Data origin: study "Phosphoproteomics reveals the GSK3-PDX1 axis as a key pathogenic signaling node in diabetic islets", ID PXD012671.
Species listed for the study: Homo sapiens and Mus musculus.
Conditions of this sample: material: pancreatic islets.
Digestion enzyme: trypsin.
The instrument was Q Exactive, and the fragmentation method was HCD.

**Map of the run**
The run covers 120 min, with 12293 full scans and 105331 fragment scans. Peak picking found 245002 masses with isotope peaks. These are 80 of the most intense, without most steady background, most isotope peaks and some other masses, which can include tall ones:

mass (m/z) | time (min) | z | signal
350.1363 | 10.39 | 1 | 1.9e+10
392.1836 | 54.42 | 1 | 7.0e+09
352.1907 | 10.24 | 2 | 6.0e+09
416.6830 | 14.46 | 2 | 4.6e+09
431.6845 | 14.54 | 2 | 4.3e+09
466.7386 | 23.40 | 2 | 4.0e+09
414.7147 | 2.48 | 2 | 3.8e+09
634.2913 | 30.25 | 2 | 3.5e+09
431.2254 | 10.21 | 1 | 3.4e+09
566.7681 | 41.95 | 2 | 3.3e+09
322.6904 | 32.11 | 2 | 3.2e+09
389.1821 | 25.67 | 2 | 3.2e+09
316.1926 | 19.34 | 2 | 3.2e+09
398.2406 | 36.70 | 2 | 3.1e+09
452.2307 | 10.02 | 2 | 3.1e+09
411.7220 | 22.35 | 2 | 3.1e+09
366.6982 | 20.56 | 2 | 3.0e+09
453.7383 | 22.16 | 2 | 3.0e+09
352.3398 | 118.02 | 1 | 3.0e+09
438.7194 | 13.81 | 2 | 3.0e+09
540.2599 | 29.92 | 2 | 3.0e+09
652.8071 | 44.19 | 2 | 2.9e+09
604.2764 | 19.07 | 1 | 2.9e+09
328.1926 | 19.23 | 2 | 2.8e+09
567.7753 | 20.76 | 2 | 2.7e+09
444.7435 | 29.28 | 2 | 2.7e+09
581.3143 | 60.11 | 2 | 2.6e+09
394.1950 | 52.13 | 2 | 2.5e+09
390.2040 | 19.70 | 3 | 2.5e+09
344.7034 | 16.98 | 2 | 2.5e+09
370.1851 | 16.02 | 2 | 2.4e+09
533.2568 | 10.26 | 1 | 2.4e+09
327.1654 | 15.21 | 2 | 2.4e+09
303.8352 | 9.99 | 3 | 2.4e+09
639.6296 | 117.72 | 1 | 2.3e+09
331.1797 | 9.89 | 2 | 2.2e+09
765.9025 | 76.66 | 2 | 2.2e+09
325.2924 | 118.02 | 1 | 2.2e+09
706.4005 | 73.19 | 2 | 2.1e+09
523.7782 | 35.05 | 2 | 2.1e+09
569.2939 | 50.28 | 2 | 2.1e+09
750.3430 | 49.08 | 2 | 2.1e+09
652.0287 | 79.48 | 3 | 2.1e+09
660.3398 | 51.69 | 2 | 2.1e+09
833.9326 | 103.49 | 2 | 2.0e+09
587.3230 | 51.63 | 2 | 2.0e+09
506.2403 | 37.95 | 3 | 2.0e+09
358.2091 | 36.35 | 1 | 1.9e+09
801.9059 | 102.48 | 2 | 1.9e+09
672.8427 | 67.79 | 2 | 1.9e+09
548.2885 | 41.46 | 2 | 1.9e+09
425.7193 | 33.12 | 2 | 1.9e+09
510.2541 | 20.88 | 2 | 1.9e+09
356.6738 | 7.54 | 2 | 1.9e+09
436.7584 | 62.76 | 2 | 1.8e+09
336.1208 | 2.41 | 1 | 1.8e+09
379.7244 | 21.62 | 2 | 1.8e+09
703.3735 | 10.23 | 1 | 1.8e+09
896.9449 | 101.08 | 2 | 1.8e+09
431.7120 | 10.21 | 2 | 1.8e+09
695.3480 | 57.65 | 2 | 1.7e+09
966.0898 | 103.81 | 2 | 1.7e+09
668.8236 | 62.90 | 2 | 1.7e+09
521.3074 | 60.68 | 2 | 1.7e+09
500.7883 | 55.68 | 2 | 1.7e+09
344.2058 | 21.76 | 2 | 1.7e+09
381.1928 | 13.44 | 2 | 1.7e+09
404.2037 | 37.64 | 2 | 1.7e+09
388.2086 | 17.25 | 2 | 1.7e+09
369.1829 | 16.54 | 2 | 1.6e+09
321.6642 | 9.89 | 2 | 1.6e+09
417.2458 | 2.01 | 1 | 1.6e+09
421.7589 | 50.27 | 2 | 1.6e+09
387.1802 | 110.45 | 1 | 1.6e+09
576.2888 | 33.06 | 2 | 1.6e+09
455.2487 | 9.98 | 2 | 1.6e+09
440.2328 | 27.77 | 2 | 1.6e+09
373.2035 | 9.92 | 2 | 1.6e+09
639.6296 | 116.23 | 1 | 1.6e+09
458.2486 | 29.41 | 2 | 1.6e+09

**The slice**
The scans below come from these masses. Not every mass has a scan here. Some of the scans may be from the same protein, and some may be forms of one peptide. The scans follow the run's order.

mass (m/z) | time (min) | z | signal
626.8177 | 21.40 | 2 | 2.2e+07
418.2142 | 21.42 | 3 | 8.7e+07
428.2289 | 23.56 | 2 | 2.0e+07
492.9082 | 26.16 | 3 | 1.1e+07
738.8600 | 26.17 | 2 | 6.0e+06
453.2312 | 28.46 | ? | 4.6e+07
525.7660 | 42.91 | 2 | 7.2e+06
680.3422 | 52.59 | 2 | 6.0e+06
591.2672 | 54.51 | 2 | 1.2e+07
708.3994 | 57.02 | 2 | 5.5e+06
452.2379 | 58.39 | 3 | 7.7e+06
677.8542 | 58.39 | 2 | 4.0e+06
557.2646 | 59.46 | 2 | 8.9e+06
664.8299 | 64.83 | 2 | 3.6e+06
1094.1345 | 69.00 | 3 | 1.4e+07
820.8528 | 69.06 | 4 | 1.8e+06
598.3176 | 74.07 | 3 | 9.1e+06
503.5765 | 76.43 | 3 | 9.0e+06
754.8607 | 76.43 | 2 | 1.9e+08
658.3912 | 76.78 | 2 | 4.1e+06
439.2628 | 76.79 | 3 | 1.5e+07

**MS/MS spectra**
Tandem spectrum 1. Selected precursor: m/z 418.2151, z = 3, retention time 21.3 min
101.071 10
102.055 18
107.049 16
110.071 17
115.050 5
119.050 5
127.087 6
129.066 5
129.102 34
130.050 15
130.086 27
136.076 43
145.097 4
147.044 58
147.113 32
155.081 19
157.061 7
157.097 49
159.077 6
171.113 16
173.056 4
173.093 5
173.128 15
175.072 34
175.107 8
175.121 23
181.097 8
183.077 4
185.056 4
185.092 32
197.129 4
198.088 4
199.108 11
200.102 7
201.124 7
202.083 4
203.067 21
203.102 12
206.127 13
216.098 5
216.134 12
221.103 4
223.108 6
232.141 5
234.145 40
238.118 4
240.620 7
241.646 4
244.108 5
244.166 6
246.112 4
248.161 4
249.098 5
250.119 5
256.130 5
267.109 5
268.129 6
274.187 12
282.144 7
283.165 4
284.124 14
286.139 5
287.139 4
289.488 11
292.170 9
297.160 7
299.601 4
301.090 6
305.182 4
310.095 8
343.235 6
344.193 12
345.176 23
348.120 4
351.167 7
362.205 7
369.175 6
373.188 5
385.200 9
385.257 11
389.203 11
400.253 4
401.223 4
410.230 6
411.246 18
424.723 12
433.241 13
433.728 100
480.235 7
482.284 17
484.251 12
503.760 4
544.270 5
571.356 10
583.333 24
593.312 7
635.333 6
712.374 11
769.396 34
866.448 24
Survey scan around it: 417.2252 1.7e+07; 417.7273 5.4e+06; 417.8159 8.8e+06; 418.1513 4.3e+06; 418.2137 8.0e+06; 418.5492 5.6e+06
Interpreted peaks: y1 = 175.121 | y2 = 274.187 | y3 = 411.246 | y3²⁺ = 206.127 | y4 = 482.284 | y4²⁺ = 241.646 | y5 = 583.333 | y5²⁺ = 292.170 | y6 = 712.374 | y7 = 769.396 | y7²⁺ = 385.200 | y8 = 866.448 | y8²⁺ = 433.728 | y9²⁺ = 484.251 | y11³⁺ = 389.203 | b2 = 185.092 | b3 = 286.139 | y5-H2O²⁺ = 283.165 | y8-H2O²⁺ = 424.723 | b3-H2O = 268.129 | b4-H2O = 369.175 | a2 = 157.097 | internal TPG-H2O = 238.118 | internal TPG = 256.130 | internal PGE = 284.124 | imm E = 102.055 | imm H = 110.071
Suggested sequence: SPTTPGETAHVR
Match confidence: very high

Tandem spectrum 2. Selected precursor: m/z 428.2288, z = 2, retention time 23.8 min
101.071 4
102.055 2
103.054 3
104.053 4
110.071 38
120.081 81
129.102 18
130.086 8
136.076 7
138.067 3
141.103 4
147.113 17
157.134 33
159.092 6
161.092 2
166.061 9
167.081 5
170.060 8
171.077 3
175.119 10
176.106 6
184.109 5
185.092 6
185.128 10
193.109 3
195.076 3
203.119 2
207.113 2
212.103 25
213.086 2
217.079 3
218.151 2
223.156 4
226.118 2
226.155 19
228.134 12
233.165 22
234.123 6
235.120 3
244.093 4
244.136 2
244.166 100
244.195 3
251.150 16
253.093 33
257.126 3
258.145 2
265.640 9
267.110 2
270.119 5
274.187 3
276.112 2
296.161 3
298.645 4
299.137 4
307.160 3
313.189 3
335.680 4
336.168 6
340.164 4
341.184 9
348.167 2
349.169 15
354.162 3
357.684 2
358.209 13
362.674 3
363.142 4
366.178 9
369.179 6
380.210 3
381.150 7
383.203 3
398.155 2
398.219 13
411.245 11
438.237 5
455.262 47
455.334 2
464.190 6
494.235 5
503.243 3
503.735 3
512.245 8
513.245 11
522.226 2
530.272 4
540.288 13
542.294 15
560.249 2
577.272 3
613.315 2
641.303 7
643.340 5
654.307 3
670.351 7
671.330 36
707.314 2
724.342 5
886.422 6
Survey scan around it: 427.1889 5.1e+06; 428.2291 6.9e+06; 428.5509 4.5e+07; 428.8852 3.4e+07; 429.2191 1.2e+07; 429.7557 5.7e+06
Interpreted peaks: y1 = 175.119 | y2 = 274.187 | y3 = 411.245 | y4 = 540.288 | y5 = 671.330 | y5²⁺ = 336.168 | b2 = 185.128 | y5-NH3 = 654.307 | a2 = 157.134 | imm E = 102.055 | imm M = 104.053 | imm H = 110.071
Suggested sequence: AIMEHVR
Match confidence: very high

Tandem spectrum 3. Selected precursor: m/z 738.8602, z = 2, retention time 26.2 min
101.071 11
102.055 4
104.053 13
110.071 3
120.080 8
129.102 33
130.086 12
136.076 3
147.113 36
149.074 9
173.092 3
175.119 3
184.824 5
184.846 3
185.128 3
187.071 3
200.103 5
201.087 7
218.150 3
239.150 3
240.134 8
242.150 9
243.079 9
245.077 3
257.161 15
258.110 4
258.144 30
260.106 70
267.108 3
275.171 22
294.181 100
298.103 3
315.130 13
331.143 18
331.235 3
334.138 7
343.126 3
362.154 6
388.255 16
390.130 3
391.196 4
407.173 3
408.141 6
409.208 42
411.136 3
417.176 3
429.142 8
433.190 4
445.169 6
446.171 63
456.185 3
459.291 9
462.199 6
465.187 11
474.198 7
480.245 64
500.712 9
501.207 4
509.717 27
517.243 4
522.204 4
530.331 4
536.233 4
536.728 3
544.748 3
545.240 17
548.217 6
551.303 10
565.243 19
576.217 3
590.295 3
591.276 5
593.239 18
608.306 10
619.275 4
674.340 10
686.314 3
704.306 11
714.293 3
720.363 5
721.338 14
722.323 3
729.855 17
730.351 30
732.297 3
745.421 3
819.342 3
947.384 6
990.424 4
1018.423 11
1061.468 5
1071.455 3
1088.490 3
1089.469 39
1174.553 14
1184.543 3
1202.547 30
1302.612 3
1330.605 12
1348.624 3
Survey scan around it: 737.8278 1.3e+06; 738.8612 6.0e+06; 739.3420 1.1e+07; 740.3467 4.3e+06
Interpreted peaks: y1 = 147.113 | y2 = 275.171 | y3 = 388.255 | y4 = 459.291 | y5 = 530.331 | y7 = 745.421 | y10²⁺ = 551.303 | y12²⁺ = 674.340 | b6 = 732.297 | b8 = 947.384 | b8²⁺ = 474.198 | b9 = 1018.423 | b9²⁺ = 509.717 | b10 = 1089.469 | b10²⁺ = 545.240 | b11 = 1202.547 | b12 = 1330.605 | y1-H2O = 129.102 | y1-NH3 = 130.086 | y2-H2O = 257.161 | y2-NH3 = 258.144 | b2-H2O = 243.079 | b6-H2O = 714.293 | b8-H2O²⁺ = 465.187 | b9-H2O²⁺ = 500.712 | b9-NH3²⁺ = 501.207 | b10-H2O = 1071.455 | b10-H2O²⁺ = 536.233 | b10-NH3²⁺ = 536.728 | b11-H2O = 1184.543 | a1 = 102.055 | a6 = 704.306 | a9 = 990.424 | a10 = 1061.468 | a11 = 1174.553 | a12 = 1302.612 | prec-H2O²⁺ = 729.855 | prec-NH3²⁺ = 730.351 | imm Q = 101.071 | imm M = 104.053
Suggested sequence: EMDREASQAALQK
Match confidence: very high

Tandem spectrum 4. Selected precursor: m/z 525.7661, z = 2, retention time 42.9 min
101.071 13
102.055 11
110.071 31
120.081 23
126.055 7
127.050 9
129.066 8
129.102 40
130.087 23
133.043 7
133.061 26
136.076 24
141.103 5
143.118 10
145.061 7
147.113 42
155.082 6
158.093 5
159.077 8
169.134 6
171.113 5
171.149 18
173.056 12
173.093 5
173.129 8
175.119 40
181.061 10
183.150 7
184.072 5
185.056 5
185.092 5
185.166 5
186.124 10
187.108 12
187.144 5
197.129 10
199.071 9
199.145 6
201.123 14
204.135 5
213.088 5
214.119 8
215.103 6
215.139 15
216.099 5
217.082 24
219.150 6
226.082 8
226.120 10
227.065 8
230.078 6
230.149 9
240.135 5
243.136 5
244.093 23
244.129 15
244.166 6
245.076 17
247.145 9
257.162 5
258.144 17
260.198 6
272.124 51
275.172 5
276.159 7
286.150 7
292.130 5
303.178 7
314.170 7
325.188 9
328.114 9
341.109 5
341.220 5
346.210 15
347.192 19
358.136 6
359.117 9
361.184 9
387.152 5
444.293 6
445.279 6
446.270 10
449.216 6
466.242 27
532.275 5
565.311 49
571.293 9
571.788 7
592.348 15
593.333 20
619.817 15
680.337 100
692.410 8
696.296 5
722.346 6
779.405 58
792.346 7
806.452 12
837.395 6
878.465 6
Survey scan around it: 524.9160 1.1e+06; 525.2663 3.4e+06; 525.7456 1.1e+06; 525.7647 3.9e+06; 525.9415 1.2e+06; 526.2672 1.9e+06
Interpreted peaks: y1 = 175.119 | y2 = 303.178 | y3 = 466.242 | y4 = 565.311 | y5 = 680.337 | y6 = 779.405 | b2 = 173.056 | b3 = 272.124 | y1-NH3 = 158.093 | y2-NH3 = 286.150 | y3-NH3 = 449.216 | a2 = 145.061 | a3 = 244.129 | internal DVV = 314.170 | imm Q = 101.071 | imm Y = 136.076
Suggested sequence: GDVVDVYQR
Match confidence: very high

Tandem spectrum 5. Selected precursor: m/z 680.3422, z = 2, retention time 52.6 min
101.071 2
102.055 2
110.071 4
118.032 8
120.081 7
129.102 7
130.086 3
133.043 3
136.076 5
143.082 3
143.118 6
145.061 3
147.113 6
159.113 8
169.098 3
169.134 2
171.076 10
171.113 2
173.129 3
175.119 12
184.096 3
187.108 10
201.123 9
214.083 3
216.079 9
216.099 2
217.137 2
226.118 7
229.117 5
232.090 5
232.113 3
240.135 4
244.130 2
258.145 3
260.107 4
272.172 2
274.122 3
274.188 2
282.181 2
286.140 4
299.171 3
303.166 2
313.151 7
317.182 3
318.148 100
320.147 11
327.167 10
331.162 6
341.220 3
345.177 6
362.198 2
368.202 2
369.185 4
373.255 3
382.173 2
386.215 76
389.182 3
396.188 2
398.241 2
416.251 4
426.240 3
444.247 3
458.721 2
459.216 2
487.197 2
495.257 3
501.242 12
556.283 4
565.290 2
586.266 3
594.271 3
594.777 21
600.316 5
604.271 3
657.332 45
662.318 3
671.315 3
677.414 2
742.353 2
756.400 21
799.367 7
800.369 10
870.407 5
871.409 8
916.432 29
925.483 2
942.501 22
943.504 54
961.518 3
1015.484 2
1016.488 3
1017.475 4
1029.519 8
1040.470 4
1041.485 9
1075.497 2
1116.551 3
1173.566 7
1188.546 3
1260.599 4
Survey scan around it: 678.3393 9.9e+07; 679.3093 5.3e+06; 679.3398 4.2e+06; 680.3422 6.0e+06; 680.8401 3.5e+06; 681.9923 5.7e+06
Interpreted peaks: y1 = 175.119 | y3 = 386.215 | y4 = 501.242 | y5 = 600.316 | y6 = 657.332 | y7 = 756.400 | y8 = 916.432 | y8²⁺ = 458.721 | y9 = 1029.519 | y10 = 1116.551 | y11 = 1173.566 | y12 = 1260.599 | b2 = 187.108 | b3 = 244.130 | b4 = 331.162 | b5 = 444.247 | b6 = 604.271 | y3-H2O = 368.202 | y3-NH3 = 369.185 | b2-H2O = 169.098 | b3-H2O = 226.118 | b4-H2O = 313.151 | b5-H2O = 426.240 | b6-H2O = 586.266 | b8-H2O = 742.353 | a2 = 159.113 | a4 = 303.166 | a5 = 416.251 | internal GSL-H2O = 240.135 | internal GSL = 258.145 | internal SGSL = 345.177 | imm C(cam) = 133.043
Suggested sequence: VSGSLC(+57.02)VGVDPNR
Match confidence: high

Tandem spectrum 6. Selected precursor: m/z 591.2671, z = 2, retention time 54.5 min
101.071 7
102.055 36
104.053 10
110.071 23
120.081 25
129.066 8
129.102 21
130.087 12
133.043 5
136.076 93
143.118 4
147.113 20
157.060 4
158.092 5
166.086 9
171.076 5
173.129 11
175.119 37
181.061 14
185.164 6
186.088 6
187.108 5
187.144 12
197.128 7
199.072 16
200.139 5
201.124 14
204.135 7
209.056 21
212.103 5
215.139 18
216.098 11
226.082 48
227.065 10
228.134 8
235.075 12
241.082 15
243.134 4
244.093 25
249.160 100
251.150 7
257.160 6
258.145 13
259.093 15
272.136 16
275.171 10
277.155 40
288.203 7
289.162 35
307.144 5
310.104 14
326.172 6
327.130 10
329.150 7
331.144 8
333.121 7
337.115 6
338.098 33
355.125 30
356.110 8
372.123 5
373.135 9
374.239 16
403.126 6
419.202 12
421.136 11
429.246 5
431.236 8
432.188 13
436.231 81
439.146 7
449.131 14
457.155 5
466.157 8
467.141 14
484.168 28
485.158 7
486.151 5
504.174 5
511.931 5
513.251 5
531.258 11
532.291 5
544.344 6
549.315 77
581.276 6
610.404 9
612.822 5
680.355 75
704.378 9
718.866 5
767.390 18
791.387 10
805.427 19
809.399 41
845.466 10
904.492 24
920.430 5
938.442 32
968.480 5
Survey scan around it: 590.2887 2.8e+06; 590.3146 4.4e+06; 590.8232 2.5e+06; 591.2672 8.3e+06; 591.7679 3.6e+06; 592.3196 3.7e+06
Interpreted peaks: y1 = 175.119 | y2 = 289.162 | y3 = 436.231 | y4 = 549.315 | y5 = 680.355 | y6 = 809.399 | y7 = 938.442 | b2 = 244.093 | b3 = 373.135 | y1-NH3 = 158.092 | y2-NH3 = 272.136 | y3-NH3 = 419.202 | y4-NH3 = 532.291 | y6-H2O = 791.387 | y7-H2O = 920.430 | b2-H2O = 226.082 | b2-NH3 = 227.065 | b3-H2O = 355.125 | b3-NH3 = 356.110 | b4-H2O = 484.168 | a1 = 102.055 | a2 = 216.098 | internal EE-H2O = 241.082 | internal EE = 259.093 | internal NEEM = 504.174 | imm M = 104.053 | imm F = 120.081
Suggested sequence: ENEEMLFNR
Match confidence: very high

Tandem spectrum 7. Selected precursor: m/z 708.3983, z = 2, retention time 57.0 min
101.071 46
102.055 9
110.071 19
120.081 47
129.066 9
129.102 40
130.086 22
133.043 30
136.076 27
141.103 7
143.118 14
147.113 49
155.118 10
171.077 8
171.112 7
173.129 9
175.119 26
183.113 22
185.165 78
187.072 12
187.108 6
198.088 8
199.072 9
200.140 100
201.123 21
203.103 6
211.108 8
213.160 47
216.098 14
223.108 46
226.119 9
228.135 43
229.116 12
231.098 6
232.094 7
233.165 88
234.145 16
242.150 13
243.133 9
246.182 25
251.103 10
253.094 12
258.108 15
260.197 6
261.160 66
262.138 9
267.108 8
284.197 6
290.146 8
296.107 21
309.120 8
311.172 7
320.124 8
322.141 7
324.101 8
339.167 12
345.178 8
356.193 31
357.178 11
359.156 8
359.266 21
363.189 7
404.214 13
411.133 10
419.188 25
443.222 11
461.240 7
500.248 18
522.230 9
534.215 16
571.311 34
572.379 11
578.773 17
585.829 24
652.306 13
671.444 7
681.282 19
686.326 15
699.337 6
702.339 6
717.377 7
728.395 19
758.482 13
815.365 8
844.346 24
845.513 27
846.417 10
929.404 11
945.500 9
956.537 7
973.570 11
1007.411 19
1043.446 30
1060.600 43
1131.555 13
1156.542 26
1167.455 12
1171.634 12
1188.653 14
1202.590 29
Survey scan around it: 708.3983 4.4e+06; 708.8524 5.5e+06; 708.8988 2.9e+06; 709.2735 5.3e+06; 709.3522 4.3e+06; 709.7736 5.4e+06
Interpreted peaks: y1 = 147.113 | y2 = 246.182 | y3 = 359.266 | y5 = 572.379 | y6 = 671.444 | y7 = 758.482 | y8 = 845.513 | y9 = 973.570 | y10 = 1060.600 | y11 = 1188.653 | b2 = 228.135 | b3 = 356.193 | b4 = 443.222 | y1-H2O = 129.102 | y1-NH3 = 130.086 | y9-NH3 = 956.537 | y11-NH3 = 1171.634 | y11-H2O²⁺ = 585.829 | b2-NH3 = 211.108 | b3-NH3 = 339.167 | a2 = 200.140 | imm Q = 101.071
Suggested sequence: NLQSQSSVNVIVK
Match confidence: very high

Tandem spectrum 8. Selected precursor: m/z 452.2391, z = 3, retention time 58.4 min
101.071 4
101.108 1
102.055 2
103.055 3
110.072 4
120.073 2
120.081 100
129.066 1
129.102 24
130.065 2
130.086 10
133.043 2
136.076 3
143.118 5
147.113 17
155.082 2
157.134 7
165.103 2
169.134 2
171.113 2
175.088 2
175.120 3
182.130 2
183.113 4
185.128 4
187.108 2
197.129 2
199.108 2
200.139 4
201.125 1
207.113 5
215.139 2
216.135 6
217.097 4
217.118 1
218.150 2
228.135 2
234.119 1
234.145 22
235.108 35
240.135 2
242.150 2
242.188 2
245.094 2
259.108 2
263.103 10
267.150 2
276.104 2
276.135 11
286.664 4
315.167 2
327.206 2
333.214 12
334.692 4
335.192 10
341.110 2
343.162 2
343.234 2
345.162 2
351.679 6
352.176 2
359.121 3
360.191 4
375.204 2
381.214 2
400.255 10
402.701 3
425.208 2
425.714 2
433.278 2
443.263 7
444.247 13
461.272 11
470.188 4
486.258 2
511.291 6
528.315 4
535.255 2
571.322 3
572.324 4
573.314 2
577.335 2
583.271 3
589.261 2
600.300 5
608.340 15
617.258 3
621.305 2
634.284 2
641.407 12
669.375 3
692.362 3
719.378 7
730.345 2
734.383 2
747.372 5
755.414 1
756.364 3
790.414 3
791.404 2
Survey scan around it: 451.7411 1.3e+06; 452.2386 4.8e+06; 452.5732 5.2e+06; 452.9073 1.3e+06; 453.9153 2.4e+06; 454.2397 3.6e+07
Interpreted peaks: y1 = 147.113 | y2 = 234.145 | y3 = 333.214 | y4 = 461.272 | y5 = 608.340 | y6 = 755.414 | y10²⁺ = 621.305 | b2 = 242.188 | b4 = 486.258 | b5 = 600.300 | b6 = 747.372 | y1-H2O = 129.102 | y1-NH3 = 130.086 | y2-H2O = 216.135 | y2-NH3 = 217.118 | y4-H2O = 443.263 | y4-NH3 = 444.247 | b5-NH3 = 583.271 | b6-NH3 = 730.345 | a3 = 343.234 | a6 = 719.378 | internal VS = 187.108 | internal QV-CO = 200.139 | internal QV = 228.135 | internal FQ = 276.135 | internal QVS = 315.167 | internal EDN-H2O = 341.110 | internal EDN = 359.121 | internal FQV = 375.204 | imm Q = 101.071 | imm K = 101.108 | imm E = 102.055 | imm F = 120.081
Suggested sequence: IKEDNFFQVSK
Match confidence: very high

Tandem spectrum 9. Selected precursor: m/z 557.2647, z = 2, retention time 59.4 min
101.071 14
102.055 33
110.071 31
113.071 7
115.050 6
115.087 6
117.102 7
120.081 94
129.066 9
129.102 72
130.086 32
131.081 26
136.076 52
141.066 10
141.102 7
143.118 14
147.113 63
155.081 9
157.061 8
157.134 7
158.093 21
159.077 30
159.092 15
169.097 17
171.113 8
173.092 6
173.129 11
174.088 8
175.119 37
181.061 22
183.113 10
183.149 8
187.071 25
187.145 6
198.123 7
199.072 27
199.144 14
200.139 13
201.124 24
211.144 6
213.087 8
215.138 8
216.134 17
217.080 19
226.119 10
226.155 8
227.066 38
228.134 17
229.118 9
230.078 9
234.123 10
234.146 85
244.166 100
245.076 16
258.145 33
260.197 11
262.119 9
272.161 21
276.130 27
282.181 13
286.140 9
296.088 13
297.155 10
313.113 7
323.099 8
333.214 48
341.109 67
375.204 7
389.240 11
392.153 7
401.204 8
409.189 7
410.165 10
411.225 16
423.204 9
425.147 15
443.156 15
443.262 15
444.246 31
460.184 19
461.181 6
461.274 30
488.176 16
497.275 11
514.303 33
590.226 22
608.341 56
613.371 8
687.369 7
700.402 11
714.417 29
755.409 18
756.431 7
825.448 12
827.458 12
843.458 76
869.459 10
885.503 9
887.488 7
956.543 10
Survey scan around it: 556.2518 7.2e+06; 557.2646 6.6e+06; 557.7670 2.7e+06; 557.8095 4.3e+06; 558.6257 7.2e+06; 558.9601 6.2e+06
Compared with scan 8, this peptide measures about 241.18 Da lighter. Shared peaks include scan 8's y1, y2, y3, y4, y5 and y6. Shifted by that mass: scan 8's b4 to 245.076 (b2 here).
Interpreted peaks: y1 = 147.113 | y2 = 234.146 | y3 = 333.214 | y4 = 461.274 | y5 = 608.341 | y6 = 755.409 | y7 = 869.459 | b2 = 245.076 | y1-H2O = 129.102 | y1-NH3 = 130.086 | y2-H2O = 216.134 | y4-H2O = 443.262 | y4-NH3 = 444.246 | b2-H2O = 227.066 | b3-H2O = 341.109 | b4-H2O = 488.176 | a1 = 102.055 | a2 = 217.080 | internal FQV = 375.204 | internal NFF = 409.189 | internal FFQ = 423.204 | imm Q = 101.071 | imm F = 120.081
Suggested sequence: EDNFFQVSK
Match confidence: very high

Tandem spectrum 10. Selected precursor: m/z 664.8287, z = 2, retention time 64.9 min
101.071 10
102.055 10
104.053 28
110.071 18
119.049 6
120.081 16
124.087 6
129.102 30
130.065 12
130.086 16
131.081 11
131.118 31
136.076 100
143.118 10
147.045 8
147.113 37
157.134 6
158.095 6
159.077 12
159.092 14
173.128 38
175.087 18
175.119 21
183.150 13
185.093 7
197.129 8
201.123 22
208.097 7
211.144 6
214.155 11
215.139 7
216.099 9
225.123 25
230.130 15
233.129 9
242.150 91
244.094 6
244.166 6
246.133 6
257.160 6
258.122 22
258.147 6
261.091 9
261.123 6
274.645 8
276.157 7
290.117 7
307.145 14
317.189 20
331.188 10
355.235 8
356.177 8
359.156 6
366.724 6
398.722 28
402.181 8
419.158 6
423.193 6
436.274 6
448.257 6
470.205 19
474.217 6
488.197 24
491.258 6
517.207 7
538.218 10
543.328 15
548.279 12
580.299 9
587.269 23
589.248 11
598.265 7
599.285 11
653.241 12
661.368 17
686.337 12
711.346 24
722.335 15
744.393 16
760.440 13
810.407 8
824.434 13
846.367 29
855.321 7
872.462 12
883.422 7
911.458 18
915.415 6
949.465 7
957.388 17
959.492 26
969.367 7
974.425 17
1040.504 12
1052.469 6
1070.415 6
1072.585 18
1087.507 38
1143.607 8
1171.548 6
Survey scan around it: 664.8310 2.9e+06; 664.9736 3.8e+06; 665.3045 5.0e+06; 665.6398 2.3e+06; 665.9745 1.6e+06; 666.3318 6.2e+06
Interpreted peaks: none
Suggested sequence: no peptide assigned

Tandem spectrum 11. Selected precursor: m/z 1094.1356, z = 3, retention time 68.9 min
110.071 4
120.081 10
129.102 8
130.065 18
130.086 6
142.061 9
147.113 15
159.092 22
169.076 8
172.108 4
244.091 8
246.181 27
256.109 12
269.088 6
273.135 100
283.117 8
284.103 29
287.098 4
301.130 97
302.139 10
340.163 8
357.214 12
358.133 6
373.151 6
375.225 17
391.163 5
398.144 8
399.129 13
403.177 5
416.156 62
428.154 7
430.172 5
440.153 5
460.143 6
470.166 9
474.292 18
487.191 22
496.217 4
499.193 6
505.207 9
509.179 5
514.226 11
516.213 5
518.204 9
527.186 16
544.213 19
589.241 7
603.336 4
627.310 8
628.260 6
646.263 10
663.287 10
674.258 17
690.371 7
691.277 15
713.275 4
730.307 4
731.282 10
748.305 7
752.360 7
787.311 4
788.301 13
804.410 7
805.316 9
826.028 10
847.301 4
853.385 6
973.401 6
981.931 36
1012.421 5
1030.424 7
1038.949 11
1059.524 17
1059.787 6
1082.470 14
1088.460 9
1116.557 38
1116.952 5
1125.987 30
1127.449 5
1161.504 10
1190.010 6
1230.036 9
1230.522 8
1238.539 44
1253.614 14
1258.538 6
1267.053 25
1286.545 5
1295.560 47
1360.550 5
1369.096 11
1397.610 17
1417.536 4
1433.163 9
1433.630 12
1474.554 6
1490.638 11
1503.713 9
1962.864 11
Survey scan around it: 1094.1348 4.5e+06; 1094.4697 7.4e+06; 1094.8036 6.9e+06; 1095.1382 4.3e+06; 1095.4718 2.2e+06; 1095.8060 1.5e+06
Interpreted peaks: y1 = 147.113 | y2 = 246.181 | y3 = 375.225 | y4 = 474.292 | y5 = 603.336 | y6 = 690.371 | y7 = 804.410 | y10 = 1059.524 | y11 = 1116.557 | y12 = 1253.614 | y12²⁺ = 627.310 | y14 = 1503.713 | y14²⁺ = 752.360 | y16²⁺ = 853.385 | y18 = 1962.864 | y18²⁺ = 981.931 | y19²⁺ = 1038.949 | y20²⁺ = 1082.470 | y21²⁺ = 1125.987 | y22²⁺ = 1161.504 | y23²⁺ = 1190.010 | y24²⁺ = 1238.539 | y25²⁺ = 1267.053 | y26²⁺ = 1295.560 | y27²⁺ = 1369.096 | y28²⁺ = 1397.610 | y30²⁺ = 1490.638 | b2 = 301.130 | b3 = 416.156 | b4 = 487.191 | b5 = 544.213 | b6 = 691.277 | b7 = 748.305 | b8 = 805.316 | y1-H2O = 129.102 | y1-NH3 = 130.086 | y3-H2O = 357.214 | y24-NH3²⁺ = 1230.036 | y25-NH3²⁺ = 1258.538 | y26-H2O²⁺ = 1286.545 | b2-H2O = 283.117 | b2-NH3 = 284.103 | b3-H2O = 398.144 | b3-NH3 = 399.129 | b4-NH3 = 470.166 | b5-NH3 = 527.186 | b6-NH3 = 674.258 | b7-NH3 = 731.282 | b8-H2O = 787.311 | b8-NH3 = 788.301 | b11-H2O = 1012.421 | a2 = 273.135 | a6 = 663.287 | prec-NH3³⁺ = 1088.460 | internal DAG = 244.091 | internal WDA = 373.151 | internal DAGF = 391.163 | internal WDAG = 430.172 | internal PGASSN = 514.226 | imm H = 110.071 | imm F = 120.081 | imm W = 159.092
Suggested sequence: NWDAGFGGPGASSNPC(+57.02)SDSYHGPSANSEVEVK
Match confidence: very high

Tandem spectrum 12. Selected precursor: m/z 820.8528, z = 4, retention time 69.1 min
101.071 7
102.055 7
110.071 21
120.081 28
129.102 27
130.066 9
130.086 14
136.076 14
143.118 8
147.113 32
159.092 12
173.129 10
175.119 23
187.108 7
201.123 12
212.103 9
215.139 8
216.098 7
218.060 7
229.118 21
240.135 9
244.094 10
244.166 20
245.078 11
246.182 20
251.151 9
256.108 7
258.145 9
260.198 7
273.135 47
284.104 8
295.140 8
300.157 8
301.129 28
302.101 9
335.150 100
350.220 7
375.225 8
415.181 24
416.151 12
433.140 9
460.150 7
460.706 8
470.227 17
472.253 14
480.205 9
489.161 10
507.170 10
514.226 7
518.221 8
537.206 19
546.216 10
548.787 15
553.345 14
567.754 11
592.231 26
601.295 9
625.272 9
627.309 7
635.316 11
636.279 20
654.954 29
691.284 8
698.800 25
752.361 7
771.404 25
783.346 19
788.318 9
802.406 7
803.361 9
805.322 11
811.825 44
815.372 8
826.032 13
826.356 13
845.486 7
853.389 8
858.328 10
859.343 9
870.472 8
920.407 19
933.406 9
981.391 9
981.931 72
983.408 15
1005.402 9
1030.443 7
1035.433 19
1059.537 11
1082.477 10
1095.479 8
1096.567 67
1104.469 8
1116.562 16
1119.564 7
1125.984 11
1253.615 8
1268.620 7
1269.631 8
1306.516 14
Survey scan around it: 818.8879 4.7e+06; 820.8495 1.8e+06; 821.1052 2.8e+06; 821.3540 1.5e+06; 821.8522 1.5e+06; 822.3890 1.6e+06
Same neutral mass as scan 11, in a different charge state and at about the same time. Shared peaks include scan 11's y11, y12, y12²⁺, y14²⁺, y16²⁺, y18²⁺, y20²⁺ and y21²⁺.
Interpreted peaks: y1 = 147.113 | y2 = 246.182 | y3 = 375.225 | y10 = 1059.537 | y11 = 1116.562 | y12 = 1253.615 | y12²⁺ = 627.309 | y14²⁺ = 752.361 | y16²⁺ = 853.389 | y17²⁺ = 933.406 | y18²⁺ = 981.931 | y18³⁺ = 654.954 | y20²⁺ = 1082.477 | y21²⁺ = 1125.984 | y24³⁺ = 826.032 | b2 = 301.129 | b3 = 416.151 | b6 = 691.284 | b8 = 805.322 | b11 = 1030.443 | y1-H2O = 129.102 | y1-NH3 = 130.086 | b2-NH3 = 284.104 | a2 = 273.135 | internal GGP = 212.103 | internal GAS = 216.098 | internal DAG = 244.094 | internal PC(+57.02)SD = 460.150 | internal PGASSN = 514.226 | imm E = 102.055 | imm H = 110.071 | imm F = 120.081 | imm Y = 136.076 | imm W = 159.092
Suggested sequence: NWDAGFGGPGASSNPC(+57.02)SDSYHGPSANSEVEVK
Match confidence: very high

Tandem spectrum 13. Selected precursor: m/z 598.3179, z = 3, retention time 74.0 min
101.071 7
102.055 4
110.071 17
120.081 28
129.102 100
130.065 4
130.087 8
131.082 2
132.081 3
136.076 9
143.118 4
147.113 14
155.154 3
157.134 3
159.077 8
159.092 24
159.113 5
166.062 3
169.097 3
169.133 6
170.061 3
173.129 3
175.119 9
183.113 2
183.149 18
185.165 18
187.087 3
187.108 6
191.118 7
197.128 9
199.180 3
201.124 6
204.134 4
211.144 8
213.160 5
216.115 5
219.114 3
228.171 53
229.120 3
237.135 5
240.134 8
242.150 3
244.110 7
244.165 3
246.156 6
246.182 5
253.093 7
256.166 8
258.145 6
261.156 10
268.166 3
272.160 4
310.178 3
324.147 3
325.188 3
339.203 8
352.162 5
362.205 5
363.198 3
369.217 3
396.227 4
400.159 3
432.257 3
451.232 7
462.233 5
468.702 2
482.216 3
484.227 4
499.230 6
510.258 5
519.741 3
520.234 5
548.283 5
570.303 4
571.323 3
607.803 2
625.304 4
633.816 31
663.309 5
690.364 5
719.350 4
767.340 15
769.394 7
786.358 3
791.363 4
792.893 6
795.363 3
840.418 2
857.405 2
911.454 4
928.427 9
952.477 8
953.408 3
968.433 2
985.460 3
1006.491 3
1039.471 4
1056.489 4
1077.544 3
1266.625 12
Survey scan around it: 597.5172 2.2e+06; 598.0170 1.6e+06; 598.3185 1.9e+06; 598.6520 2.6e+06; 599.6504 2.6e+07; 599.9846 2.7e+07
Interpreted peaks: none
Suggested sequence: no peptide assigned

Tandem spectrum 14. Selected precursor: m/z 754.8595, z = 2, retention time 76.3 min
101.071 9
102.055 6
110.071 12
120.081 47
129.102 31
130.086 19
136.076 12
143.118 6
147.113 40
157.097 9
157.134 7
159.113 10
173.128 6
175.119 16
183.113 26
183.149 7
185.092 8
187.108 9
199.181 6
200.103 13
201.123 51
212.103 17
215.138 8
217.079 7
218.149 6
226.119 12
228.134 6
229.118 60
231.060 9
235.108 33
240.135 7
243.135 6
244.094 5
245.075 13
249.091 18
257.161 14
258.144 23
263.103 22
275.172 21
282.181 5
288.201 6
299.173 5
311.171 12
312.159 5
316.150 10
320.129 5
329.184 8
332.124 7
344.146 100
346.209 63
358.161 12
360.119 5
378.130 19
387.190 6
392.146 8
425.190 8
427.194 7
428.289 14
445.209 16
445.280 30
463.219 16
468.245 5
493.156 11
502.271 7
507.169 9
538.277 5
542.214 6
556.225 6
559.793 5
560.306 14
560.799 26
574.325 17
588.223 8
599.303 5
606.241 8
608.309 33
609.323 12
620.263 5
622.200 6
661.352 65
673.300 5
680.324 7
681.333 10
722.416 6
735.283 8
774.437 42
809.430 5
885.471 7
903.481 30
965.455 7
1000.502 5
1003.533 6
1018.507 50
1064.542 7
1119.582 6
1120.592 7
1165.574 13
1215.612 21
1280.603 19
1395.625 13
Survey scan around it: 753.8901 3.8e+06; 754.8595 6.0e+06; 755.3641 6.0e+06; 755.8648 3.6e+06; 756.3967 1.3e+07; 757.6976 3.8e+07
Interpreted peaks: y1 = 147.113 | y2 = 275.172 | y3 = 346.209 | y4 = 445.280 | y5 = 574.325 | y6 = 661.352 | y7 = 774.437 | y8 = 903.481 | y9 = 1018.507 | y10 = 1165.574 | y11 = 1280.603 | y12 = 1395.625 | b2 = 229.118 | b3 = 344.146 | b5 = 606.241 | b6 = 735.283 | y1-H2O = 129.102 | y1-NH3 = 130.086 | y2-H2O = 257.161 | y2-NH3 = 258.144 | y3-NH3 = 329.184 | y8-H2O = 885.471 | y9-H2O = 1000.502 | a2 = 201.123 | a3 = 316.150 | internal AQ = 200.103 | internal EL-CO = 215.138 | internal DD = 231.060 | internal DF-CO = 235.108 | internal EL = 243.135 | internal DF = 263.103 | internal VAQ = 299.173 | internal DEL = 358.161 | internal DDF = 378.130 | internal SEVA = 387.190 | internal FDE = 392.146 | internal DDFD = 493.156 | internal DFDE = 507.169 | imm Q = 101.071 | imm E = 102.055 | imm F = 120.081
Suggested sequence: LDDFDELSEVAQK
Match confidence: very high

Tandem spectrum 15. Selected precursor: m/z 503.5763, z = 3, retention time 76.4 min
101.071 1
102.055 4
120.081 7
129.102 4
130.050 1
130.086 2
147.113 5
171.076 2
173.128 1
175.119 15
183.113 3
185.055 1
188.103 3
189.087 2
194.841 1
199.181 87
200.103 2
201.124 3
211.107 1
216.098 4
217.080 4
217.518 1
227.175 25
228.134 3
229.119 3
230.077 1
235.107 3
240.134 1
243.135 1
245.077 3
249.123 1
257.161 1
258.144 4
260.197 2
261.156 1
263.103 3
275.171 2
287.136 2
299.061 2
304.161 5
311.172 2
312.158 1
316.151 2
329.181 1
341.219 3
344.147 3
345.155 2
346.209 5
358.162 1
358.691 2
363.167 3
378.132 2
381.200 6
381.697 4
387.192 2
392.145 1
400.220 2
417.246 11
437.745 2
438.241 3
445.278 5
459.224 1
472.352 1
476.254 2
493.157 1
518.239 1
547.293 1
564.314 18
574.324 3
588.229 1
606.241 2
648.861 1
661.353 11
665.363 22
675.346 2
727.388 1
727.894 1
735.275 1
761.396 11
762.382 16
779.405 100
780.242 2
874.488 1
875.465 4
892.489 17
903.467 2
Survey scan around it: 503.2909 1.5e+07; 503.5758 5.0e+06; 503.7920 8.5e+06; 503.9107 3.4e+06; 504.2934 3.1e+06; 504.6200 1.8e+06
The same neutral mass as scan 14, at another charge and at about the same time. Shared peaks include scan 14's b3, b5, y1, y2, y3, y4, y5 and y6.
Interpreted peaks: y1 = 147.113 | y2 = 275.171 | y3 = 346.209 | y4 = 445.278 | y5 = 574.324 | y6 = 661.353 | b2 = 229.119 | b3 = 344.147 | b5 = 606.241 | y1-H2O = 129.102 | y1-NH3 = 130.086 | y2-H2O = 257.161 | y2-NH3 = 258.144 | y3-NH3 = 329.181 | b2-H2O = 211.107 | b5-H2O = 588.229 | a2 = 201.124 | a3 = 316.151 | imm Q = 101.071 | imm E = 102.055 | imm F = 120.081
Suggested sequence: LDDFDELSEVAQK
Match confidence: high
Another precursor seems to contribute: LLNTFLER [z=2] - y1 = 175.119 | b2 = 227.175 | y2 = 304.161 | b3 = 341.219 | y3 = 417.246 | y4 = 564.314 | y5 = 665.363 | y6 = 779.405 | y7 = 892.489

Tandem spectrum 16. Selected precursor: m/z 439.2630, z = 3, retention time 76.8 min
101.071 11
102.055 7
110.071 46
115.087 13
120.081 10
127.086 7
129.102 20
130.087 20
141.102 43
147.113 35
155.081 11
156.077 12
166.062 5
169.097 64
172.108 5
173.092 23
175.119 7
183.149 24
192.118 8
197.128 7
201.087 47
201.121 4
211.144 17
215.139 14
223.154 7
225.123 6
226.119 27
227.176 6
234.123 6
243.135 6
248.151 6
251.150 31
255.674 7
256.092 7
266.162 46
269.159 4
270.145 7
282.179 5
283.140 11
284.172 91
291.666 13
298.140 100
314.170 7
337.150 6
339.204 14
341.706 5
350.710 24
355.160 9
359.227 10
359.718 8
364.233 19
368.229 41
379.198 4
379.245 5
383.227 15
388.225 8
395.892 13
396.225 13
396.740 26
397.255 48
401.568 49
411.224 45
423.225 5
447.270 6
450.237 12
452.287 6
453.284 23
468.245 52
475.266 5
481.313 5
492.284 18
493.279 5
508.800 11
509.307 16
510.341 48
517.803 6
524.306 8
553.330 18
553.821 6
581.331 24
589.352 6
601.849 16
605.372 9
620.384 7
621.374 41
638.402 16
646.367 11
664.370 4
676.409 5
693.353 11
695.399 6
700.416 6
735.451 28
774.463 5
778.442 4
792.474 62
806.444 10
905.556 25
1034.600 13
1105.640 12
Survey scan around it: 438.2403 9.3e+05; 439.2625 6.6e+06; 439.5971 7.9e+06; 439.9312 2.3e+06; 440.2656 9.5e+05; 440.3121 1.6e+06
Interpreted peaks: y1 = 147.113 | y2 = 284.172 | y3 = 397.255 | y4 = 510.341 | y4²⁺ = 255.674 | y5 = 638.402 | y6 = 735.451 | y6²⁺ = 368.229 | y7 = 792.474 | y7²⁺ = 396.740 | y8 = 905.556 | y8²⁺ = 453.284 | y9 = 1034.600 | y9²⁺ = 517.803 | y10 = 1105.640 | y11²⁺ = 601.849 | y11³⁺ = 401.568 | b2 = 211.144 | b3 = 282.179 | b4 = 411.224 | b5 = 524.306 | b6 = 581.331 | b8 = 806.444 | y1-H2O = 129.102 | y1-NH3 = 130.087 | y2-H2O = 266.162 | y3-H2O = 379.245 | y5-NH3 = 621.374 | y6-NH3²⁺ = 359.718 | y7-NH3²⁺ = 388.225 | y9-H2O²⁺ = 508.800 | a2 = 183.149 | a4 = 383.227 | a6 = 553.330 | a8 = 778.442 | internal GP-CO = 127.086 | internal PA-CO = 141.102 | internal GP = 155.081 | internal PA = 169.097 | internal AE-CO = 173.092 | internal AE = 201.087 | internal EL-CO = 215.139 | internal LH-CO = 223.154 | internal EL-H2O = 225.123 | internal PQ = 226.119 | internal LL = 227.176 | internal EL = 243.135 | internal LH = 251.150 | internal GPQ = 283.140 | internal PAE = 298.140 | internal AEL = 314.170 | internal PQL = 339.204 | internal LLH = 364.233 | internal LGPQ = 396.225 | internal PQLL = 452.287 | internal PAELG = 468.245 | imm Q = 101.071 | imm E = 102.055 | imm H = 110.071
Suggested sequence: LPAELGPQLLHK
Match confidence: very high

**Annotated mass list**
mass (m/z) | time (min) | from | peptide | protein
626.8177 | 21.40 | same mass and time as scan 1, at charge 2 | SPTTPGETAHVR | CPA2
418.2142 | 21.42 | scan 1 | SPTTPGETAHVR | CPA2
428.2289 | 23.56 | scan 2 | AIMEHVR | CPA2
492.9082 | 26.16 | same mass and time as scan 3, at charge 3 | EMDREASQAALQK | CES2
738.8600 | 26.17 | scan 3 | EMDREASQAALQK | CES2
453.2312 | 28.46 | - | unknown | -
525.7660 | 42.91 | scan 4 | GDVVDVYQR | MGAT4B
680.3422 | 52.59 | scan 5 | VSGSLC(+57.02)VGVDPNR | CPA2
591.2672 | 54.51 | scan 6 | ENEEMLFNR | CPA2
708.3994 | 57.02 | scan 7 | NLQSQSSVNVIVK | KIAA0319L
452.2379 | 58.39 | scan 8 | IKEDNFFQVSK | RFK
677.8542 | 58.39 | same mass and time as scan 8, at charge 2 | IKEDNFFQVSK | RFK
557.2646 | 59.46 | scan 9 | EDNFFQVSK | RFK
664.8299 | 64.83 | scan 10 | unknown | -
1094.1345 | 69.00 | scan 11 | NWDAGFGGPGASSNPC(+57.02)SDSYHGPSANSEVEVK | CPA2
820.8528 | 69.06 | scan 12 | NWDAGFGGPGASSNPC(+57.02)SDSYHGPSANSEVEVK | CPA2
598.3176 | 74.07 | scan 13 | unknown | -
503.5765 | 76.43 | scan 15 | LDDFDELSEVAQK | CPA2
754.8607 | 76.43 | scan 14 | LDDFDELSEVAQK | CPA2
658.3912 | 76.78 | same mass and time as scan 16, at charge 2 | LPAELGPQLLHK | COMMD8
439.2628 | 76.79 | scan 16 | LPAELGPQLLHK | COMMD8

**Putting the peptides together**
- Scans 1, 2, 5, 6, 11, 12, 14 and 15: 6 peptides of Carboxypeptidase A2 (CPA2, P48052). These scans cover residues 57-68, 102-110, 243-287, 323-335 and 409-415 of its 419 residues.
- Scans 8 and 9: 2 peptides of Riboflavin kinase (RFK, Q969G6). These scans cover residues 138-148 of its 155 residues.